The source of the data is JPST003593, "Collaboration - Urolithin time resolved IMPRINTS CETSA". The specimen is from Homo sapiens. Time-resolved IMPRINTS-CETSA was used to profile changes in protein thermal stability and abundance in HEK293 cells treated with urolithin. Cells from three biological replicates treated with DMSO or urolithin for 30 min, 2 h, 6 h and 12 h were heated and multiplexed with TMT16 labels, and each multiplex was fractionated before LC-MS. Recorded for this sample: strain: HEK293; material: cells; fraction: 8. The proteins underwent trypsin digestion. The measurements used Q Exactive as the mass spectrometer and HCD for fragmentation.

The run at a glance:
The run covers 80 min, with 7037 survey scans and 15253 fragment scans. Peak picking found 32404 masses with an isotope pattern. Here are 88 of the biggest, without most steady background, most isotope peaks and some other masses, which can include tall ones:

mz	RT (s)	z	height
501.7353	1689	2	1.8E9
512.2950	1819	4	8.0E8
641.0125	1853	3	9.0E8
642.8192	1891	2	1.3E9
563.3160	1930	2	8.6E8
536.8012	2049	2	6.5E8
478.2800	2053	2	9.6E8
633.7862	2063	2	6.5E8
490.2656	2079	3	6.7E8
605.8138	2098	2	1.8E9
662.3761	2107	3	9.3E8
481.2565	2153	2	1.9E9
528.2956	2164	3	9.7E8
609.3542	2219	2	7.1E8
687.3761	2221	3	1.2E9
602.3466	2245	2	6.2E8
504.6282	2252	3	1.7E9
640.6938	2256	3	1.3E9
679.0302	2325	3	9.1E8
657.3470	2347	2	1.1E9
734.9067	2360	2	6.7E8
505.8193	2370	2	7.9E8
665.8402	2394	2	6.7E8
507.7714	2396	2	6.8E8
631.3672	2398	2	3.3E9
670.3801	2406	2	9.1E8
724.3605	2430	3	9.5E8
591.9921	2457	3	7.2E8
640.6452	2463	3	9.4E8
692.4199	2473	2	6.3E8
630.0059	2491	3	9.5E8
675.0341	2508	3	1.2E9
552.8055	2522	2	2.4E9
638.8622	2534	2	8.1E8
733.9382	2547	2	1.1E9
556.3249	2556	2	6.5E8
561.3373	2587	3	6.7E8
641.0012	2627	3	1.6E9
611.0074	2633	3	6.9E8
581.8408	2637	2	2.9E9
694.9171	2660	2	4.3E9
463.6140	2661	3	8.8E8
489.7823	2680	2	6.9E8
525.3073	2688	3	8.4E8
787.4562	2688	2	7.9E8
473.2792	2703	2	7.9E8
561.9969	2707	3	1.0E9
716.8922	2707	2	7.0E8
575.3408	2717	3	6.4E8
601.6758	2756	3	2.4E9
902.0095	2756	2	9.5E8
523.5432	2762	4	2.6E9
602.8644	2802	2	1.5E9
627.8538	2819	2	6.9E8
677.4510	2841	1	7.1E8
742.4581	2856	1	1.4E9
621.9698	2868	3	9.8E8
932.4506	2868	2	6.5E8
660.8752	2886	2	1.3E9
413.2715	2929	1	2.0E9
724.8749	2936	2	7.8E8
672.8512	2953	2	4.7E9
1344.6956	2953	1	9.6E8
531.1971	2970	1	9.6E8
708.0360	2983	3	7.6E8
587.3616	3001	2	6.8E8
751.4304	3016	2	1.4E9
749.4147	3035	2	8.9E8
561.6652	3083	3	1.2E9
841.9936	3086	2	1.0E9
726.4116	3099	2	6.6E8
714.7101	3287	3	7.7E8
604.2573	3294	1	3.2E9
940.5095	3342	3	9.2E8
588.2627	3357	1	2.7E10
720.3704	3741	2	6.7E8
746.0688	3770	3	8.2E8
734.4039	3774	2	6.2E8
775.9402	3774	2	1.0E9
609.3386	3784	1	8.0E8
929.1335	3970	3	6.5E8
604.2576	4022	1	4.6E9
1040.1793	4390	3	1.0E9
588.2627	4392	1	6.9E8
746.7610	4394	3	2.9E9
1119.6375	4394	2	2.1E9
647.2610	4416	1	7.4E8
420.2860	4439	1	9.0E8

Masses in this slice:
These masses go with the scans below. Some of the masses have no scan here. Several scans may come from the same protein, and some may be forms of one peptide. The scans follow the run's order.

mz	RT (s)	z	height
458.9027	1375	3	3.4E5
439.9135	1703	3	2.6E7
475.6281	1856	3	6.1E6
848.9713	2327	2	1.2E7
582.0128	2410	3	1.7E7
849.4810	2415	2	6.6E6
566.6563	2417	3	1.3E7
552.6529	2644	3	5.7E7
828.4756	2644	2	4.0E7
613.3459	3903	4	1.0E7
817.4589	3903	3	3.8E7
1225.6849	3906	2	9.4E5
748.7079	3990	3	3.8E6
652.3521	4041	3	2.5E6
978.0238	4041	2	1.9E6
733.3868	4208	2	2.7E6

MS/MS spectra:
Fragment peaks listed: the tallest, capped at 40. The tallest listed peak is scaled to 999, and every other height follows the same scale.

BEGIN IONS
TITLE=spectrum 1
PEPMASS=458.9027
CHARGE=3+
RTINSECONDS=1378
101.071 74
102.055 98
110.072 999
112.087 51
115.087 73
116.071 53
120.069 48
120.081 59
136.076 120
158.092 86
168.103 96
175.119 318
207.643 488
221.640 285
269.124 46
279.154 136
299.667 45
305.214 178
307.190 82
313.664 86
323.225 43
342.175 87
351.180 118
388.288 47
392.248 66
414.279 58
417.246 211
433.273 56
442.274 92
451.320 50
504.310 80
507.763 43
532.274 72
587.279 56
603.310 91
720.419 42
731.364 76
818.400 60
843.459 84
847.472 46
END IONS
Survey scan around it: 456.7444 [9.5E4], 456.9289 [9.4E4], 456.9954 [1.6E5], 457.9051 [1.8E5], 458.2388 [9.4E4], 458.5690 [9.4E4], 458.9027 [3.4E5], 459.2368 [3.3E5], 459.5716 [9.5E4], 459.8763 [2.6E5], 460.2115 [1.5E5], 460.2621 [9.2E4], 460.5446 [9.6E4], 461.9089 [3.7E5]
Fragment ions:
  175.119 y(1) +R
  417.246 y(3) +LE
  532.274 y(4) +D
  603.310 y(5) +A
  731.364 y(7) +GA
  818.400 y(8) +S
  442.274 b(1) +[TMTpro]-H
  221.640 b(1)²⁺
  279.154 b(2)²⁺ +D
  351.180 b(4)²⁺ +SG
  158.092 y(1)-NH3
  313.664 b(3)-H2O²⁺
  342.175 b(4)-H2O²⁺
  414.279 a(1)
  102.055 imm(E)
  110.072 imm(H)
  112.087 imm(R-NH3)
  305.214 cleaved tag
Ranking:
* [TMTpro]-HDSGAADLER (0.99)

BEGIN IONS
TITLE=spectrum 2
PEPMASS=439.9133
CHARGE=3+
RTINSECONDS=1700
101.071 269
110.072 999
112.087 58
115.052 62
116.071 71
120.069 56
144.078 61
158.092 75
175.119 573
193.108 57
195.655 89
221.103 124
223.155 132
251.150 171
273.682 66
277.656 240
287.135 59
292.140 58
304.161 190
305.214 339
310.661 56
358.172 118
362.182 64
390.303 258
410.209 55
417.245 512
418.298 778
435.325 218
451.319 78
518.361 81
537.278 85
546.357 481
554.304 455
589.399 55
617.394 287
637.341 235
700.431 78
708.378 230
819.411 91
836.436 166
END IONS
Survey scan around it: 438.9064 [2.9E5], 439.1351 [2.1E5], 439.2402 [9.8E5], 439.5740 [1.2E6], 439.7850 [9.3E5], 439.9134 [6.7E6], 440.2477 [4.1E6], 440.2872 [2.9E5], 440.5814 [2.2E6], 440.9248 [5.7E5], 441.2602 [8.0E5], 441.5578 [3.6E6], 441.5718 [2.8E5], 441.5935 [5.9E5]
Fragment ions:
  175.119 y(1) +R
  304.161 y(2) +E
  417.245 y(3) +L
  554.304 y(4) +H
  277.656 y(4)²⁺
  418.298 b(1) +[TMTpro]-L
  546.357 b(2) +Q
  617.394 b(3) +A
  158.092 y(1)-NH3
  287.135 y(2)-NH3
  537.278 y(4)-NH3
  637.341 y(5)-CH4SO
  708.378 y(6)-CH4SO
  836.436 y(7)-CH4SO
  700.431 b(4)-CH4SO
  390.303 a(1)
  518.361 a(2)
  589.399 a(3)
  223.155 int(HL-CO)
  251.150 int(HL)
  101.071 imm(Q)
  110.072 imm(H)
  112.087 imm(R-NH3)
  305.214 cleaved tag
Ranking:
* [TMTpro]-LQAM[Oxidation]HLER (0.99)

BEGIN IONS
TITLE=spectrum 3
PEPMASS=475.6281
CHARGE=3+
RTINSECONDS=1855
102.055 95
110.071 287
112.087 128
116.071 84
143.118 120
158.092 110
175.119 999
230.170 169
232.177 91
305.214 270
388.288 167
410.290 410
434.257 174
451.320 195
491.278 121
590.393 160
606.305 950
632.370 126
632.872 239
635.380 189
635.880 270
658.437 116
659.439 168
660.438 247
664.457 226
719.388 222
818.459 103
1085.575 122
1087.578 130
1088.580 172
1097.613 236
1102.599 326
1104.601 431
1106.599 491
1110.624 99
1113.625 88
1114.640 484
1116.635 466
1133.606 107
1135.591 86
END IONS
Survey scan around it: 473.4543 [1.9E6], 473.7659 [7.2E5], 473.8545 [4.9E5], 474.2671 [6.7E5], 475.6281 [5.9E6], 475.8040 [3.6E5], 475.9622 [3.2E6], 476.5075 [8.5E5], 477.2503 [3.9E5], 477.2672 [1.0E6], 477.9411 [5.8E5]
Fragment ions:
  175.119 y(1) +R
  410.290 y(4)²⁺ +IVK[TMTpro]
  434.257 b(1) +[TMTpro]-E
  491.278 b(2) +G
  606.305 b(3) +D
  719.388 b(4) +I
  818.459 b(5) +V
  158.092 y(1)-NH3
  590.393 y(2)-NH3
  102.055 imm(E)
  112.087 imm(R-NH3)
  305.214 cleaved tag
Ranking:
* [TMTpro]-EGDIVK[TMTpro]R (0.99)

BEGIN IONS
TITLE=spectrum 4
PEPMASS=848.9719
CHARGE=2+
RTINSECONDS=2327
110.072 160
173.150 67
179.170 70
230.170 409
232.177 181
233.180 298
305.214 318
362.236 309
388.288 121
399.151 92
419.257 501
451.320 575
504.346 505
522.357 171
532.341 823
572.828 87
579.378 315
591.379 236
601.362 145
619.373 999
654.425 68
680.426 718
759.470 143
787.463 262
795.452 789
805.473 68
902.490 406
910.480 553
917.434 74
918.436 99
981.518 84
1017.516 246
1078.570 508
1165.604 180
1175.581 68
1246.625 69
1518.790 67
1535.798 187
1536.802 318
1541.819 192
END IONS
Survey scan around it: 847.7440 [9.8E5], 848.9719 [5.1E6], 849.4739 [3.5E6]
Fragment ions:
  451.320 y(1) +K[TMTpro]
  522.357 y(2) +A
  579.378 y(3) +G
  680.426 y(4) +T
  795.452 y(5) +D
  910.480 y(6) +N[Deamidated]
  981.518 y(7) +A
  1078.570 y(8) +P
  1165.604 y(9) +S
  362.236 b(1) +[TMTpro]-G
  419.257 b(2) +G
  532.341 b(3) +L
  619.373 b(4) +S
  787.463 b(6) +PA
  902.490 b(7) +N[Deamidated]
  1017.516 b(8) +D
  1175.581 b(10) +TG
  1246.625 b(11) +A
  601.362 b(4)-H2O
  504.346 a(3)
  591.379 a(4)
  759.470 a(6)
  399.151 int(PAN[Deamidated]D)
  305.214 cleaved tag
Ranking:
* [TMTpro]-GGLSPAN[Deamidated]DTGAK[TMTpro] (0.99)

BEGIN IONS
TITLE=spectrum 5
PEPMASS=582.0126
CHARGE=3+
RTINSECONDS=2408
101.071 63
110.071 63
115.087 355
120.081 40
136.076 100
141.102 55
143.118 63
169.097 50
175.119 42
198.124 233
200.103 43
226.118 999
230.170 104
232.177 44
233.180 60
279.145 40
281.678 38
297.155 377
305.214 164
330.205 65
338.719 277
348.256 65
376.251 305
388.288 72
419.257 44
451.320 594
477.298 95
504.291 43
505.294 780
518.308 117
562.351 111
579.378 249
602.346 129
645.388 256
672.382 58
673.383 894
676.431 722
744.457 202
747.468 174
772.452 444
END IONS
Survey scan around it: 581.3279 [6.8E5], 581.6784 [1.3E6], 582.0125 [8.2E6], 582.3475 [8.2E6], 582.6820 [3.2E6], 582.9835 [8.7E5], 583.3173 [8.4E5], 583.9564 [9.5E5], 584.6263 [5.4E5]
Fragment ions:
  451.320 y(1) +K[TMTpro]
  579.378 y(2) +Q
  676.431 y(3) +P
  338.719 y(3)²⁺
  747.468 y(4) +A
  376.251 b(1) +[TMTpro]-A
  505.294 b(2) +E
  602.346 b(3) +P
  673.383 b(4) +A
  772.452 b(5) +V
  562.351 y(2)-NH3
  281.678 y(2)-NH3²⁺
  330.205 y(3)-NH3²⁺
  348.256 a(1)
  477.298 a(2)
  645.388 a(4)
  744.457 a(5)
  141.102 int(PA-CO)
  169.097 int(PA)
  198.124 int(PQ-CO)
  200.103 int(QA)
  226.118 int(PQ)
  297.155 int(PQA)
  101.071 imm(Q)
  305.214 cleaved tag
Ranking:
* [TMTpro]-AEPAVPQAPQK[TMTpro] (0.99)

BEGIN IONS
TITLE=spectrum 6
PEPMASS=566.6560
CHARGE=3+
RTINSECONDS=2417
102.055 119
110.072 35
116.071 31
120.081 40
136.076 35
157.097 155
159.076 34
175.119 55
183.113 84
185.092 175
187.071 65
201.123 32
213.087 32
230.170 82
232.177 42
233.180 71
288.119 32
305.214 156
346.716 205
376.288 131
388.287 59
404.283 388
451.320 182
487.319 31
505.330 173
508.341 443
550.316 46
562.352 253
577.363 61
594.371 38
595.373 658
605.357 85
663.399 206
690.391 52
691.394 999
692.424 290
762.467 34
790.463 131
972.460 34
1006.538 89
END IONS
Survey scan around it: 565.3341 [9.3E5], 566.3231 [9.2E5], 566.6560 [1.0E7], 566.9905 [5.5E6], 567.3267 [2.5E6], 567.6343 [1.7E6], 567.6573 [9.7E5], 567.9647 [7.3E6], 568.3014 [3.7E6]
Fragment ions:
  451.320 y(1) +K[TMTpro]
  508.341 y(2) +G
  595.373 y(3) +S
  692.424 y(4) +P
  346.716 y(4)²⁺
  404.283 b(1) +[TMTpro]-V
  505.330 b(2) +T
  562.352 b(3) +G
  691.394 b(4) +E
  790.463 b(5) +V
  1006.538 b(7) +TD
  577.363 y(3)-H2O
  487.319 b(2)-H2O
  376.288 a(1)
  663.399 a(4)
  762.467 a(5)
  157.097 int(PS-CO)
  159.076 int(TG)
  183.113 int(VT-H2O)
  185.092 int(PS)
  187.071 int(GE)
  201.123 int(VT)
  213.087 int(DP)
  288.119 int(TGE)
  102.055 imm(E)
  305.214 cleaved tag
Ranking:
* [TMTpro]-VTGEVTDPSGK[TMTpro] (0.99)

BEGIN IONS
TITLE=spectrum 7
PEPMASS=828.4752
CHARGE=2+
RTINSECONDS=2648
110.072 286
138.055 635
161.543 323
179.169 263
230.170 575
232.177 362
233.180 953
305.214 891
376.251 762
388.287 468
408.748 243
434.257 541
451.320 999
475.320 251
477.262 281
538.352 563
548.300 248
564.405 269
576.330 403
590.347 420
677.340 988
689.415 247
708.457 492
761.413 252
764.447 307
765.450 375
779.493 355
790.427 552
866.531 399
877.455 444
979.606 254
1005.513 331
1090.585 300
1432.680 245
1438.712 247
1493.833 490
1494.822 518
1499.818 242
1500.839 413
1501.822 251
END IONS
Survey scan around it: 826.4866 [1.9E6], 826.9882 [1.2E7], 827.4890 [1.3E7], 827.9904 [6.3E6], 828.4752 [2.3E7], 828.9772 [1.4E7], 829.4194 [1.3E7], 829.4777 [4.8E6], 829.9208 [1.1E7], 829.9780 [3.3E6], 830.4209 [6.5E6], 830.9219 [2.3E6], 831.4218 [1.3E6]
Fragment ions:
  451.320 y(1) +K[TMTpro]
  538.352 y(2) +S
  708.457 y(4) +GL
  779.493 y(5) +A
  866.531 y(6) +S
  979.606 y(7) +L
  434.257 b(1) +[TMTpro]-E
  548.300 b(2) +N
  677.340 b(3) +E
  790.427 b(4) +L
  877.455 b(5) +S
  1005.513 b(7) +AG
  305.214 cleaved tag
Ranking:
* [TMTpro]-ENELSAGLSK[TMTpro] (0.99)

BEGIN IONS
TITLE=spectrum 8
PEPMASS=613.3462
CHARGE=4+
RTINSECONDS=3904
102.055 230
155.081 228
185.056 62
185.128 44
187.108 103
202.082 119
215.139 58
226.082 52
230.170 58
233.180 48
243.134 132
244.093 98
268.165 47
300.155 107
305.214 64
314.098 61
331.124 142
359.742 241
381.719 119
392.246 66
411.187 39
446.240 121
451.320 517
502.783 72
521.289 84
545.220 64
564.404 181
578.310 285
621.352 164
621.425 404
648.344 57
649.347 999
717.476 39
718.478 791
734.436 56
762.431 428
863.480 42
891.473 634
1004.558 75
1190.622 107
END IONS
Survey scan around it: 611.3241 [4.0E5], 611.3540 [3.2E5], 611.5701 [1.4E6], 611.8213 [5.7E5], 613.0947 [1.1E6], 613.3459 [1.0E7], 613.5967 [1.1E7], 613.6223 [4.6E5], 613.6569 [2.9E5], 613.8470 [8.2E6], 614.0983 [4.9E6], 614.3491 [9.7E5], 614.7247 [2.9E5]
Fragment ions:
  451.320 y(1) +K[TMTpro]
  564.404 y(2) +L
  621.425 y(3) +G
  718.478 y(4) +P
  359.742 y(4)²⁺
  392.246 b(1) +[TMTpro]-S
  521.289 b(2) +E
  578.310 b(3) +G
  649.347 b(4) +A
  762.431 b(5) +L
  891.473 b(6) +E
  1004.558 b(7) +L
  1190.622 b(9) +AD
  621.352 a(4)
  734.436 a(5)
  863.480 a(6)
  155.081 int(PG)
  185.128 int(AL)
  187.108 int(VS)
  202.082 int(SN)
  215.139 int(LE-CO)
  226.082 int(NE-H2O)
  243.134 int(LE)
  244.093 int(NE)
  268.165 int(LPG)
  300.155 int(LAD)
  331.124 int(SNE)
  102.055 imm(E)
  305.214 cleaved tag
Ranking:
* [TMTpro]-SEGALELADVSNELPGLK[TMTpro] (0.99)

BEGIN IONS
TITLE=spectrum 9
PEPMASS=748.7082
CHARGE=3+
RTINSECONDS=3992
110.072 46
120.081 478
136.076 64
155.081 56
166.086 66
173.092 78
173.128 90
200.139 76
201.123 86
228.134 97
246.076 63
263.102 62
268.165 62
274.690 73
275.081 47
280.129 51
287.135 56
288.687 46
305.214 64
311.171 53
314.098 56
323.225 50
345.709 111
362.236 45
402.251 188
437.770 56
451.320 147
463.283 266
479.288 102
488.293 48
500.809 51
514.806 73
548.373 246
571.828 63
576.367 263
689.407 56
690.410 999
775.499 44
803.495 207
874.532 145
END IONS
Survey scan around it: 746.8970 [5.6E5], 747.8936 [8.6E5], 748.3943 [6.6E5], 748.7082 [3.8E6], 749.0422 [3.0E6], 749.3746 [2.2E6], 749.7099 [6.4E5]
Fragment ions:
  166.086 y(1) +F
  280.129 y(2) +N
  362.236 b(1) +[TMTpro]-G
  463.283 b(2) +T
  576.367 b(3) +I
  690.410 b(4) +N
  803.495 b(5) +L
  874.532 b(6) +A
  263.102 y(2)-NH3
  548.373 a(3)
  775.499 a(5)
  155.081 int(AT-H2O)
  173.092 int(AT)
  173.128 int(TV-CO)
  200.139 int(IN-CO)
  201.123 int(TV)
  228.134 int(IN)
  275.081 int(C[Carbamidomethyl]N)
  287.135 int(TAN)
  120.081 imm(F)
  305.214 cleaved tag
Ranking:
* [TMTpro]-GTINLATANITVEDSC[Carbamidomethyl]NF (0.90)

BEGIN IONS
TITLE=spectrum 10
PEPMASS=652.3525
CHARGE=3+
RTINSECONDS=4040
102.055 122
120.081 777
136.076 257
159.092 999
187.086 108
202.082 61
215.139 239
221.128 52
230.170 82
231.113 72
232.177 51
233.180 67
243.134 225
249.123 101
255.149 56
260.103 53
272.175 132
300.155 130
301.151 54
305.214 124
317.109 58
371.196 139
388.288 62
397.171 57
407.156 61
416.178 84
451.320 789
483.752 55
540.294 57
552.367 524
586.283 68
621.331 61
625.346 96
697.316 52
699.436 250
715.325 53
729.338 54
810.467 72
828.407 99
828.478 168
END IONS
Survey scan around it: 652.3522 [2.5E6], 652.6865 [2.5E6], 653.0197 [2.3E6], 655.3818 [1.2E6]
Fragment ions:
  451.320 y(1) +K[TMTpro]
  552.367 y(2) +T
  699.436 y(3) +F
  828.478 y(4) +E
  243.134 b(2) +IE
  300.155 b(3) +G
  729.338 b(7)
  828.407 b(8) +V
  810.467 y(4)-H2O
  215.139 a(2)
  202.082 int(SN)
  221.128 int(FT-CO)
  231.113 int(FT-H2O)
  249.123 int(FT)
  301.151 int(SNV)
  317.109 int(DSN)
  416.178 int(DSNV)
  102.055 imm(E)
  120.081 imm(F)
  159.092 imm(W)
  305.214 cleaved tag
Ranking:
* IEGLDSNVWIEFTK[TMTpro] (0.99)

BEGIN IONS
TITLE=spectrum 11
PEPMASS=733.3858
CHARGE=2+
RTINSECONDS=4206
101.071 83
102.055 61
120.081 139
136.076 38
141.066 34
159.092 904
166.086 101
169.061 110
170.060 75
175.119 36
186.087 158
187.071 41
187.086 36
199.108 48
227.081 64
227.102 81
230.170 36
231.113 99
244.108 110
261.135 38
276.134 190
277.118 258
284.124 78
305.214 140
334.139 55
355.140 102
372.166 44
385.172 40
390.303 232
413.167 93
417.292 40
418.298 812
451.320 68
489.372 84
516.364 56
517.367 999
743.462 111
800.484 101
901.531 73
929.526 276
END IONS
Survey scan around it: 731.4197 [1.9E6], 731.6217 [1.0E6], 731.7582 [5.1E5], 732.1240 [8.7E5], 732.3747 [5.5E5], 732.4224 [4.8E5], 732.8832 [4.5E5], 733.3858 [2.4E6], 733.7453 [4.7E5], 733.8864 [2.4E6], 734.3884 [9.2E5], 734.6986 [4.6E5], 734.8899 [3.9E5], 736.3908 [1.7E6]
Fragment ions:
  166.086 y(1) +F
  418.298 b(1) +[TMTpro]-I
  517.367 b(2) +V
  743.462 b(4) +PE
  800.484 b(5) +G
  929.526 b(6) +E
  276.134 y(2)-H2O
  277.118 y(2)-NH3
  334.139 y(3)-NH3
  390.303 a(1)
  489.372 a(2)
  901.531 a(6)
  169.061 int(EG-H2O)
  186.087 int(GQ)
  187.071 int(EG)
  199.108 int(PE-CO)
  227.102 int(PE)
  244.108 int(WG)
  284.124 int(PEG)
  372.166 int(WGQ)
  413.167 int(PEGE)
  101.071 imm(Q)
  102.055 imm(E)
  120.081 imm(F)
  159.092 imm(W)
  305.214 cleaved tag
Ranking:
* [TMTpro]-IVPEGEWGQF (0.99)

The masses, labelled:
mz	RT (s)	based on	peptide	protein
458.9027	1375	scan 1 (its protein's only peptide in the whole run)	[TMTpro]-HDSGAADLER	HYPK (rests on one peptide)
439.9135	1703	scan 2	[TMTpro]-LQAM[Oxidation]HLER	NSUN2
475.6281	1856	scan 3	[TMTpro]-EGDIVK[TMTpro]R	ATP5F1A
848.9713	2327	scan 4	[TMTpro]-GGLSPAN[Deamidated]DTGAK[TMTpro]	NMT1
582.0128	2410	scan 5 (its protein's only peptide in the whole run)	[TMTpro]-AEPAVPQAPQK[TMTpro]	MYL6B (rests on one peptide)
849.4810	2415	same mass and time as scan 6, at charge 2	[TMTpro]-VTGEVTDPSGK[TMTpro]	OSBP
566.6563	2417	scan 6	[TMTpro]-VTGEVTDPSGK[TMTpro]	OSBP
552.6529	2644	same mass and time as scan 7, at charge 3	[TMTpro]-ENELSAGLSK[TMTpro]	GMNN
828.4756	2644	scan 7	[TMTpro]-ENELSAGLSK[TMTpro]	GMNN
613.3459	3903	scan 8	[TMTpro]-SEGALELADVSNELPGLK[TMTpro]	NSUN2
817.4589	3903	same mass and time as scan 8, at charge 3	[TMTpro]-SEGALELADVSNELPGLK[TMTpro]	NSUN2
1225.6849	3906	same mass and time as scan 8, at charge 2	[TMTpro]-SEGALELADVSNELPGLK[TMTpro]	NSUN2
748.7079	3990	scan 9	[TMTpro]-GTINLATANITVEDSC[Carbamidomethyl]NF	OSBP
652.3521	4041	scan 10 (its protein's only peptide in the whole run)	IEGLDSNVWIEFTK[TMTpro]	KYAT3 (rests on one peptide)
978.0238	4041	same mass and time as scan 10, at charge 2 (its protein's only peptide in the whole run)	IEGLDSNVWIEFTK[TMTpro]	KYAT3 (rests on one peptide)
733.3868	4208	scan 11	[TMTpro]-IVPEGEWGQF	NSUN2

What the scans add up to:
- Scans 2, 8 and 11: 3 peptides of RNA cytosine C(5)-methyltransferase NSUN2 (NSUN2, Q08J23). These scans cover residues 57-66, 339-356 and 401-408 of its 767 residues.
- Scans 6 and 9: 2 peptides of Oxysterol-binding protein 1 (OSBP, P22059). These scans cover residues 132-149 and 627-637 of its 807 residues.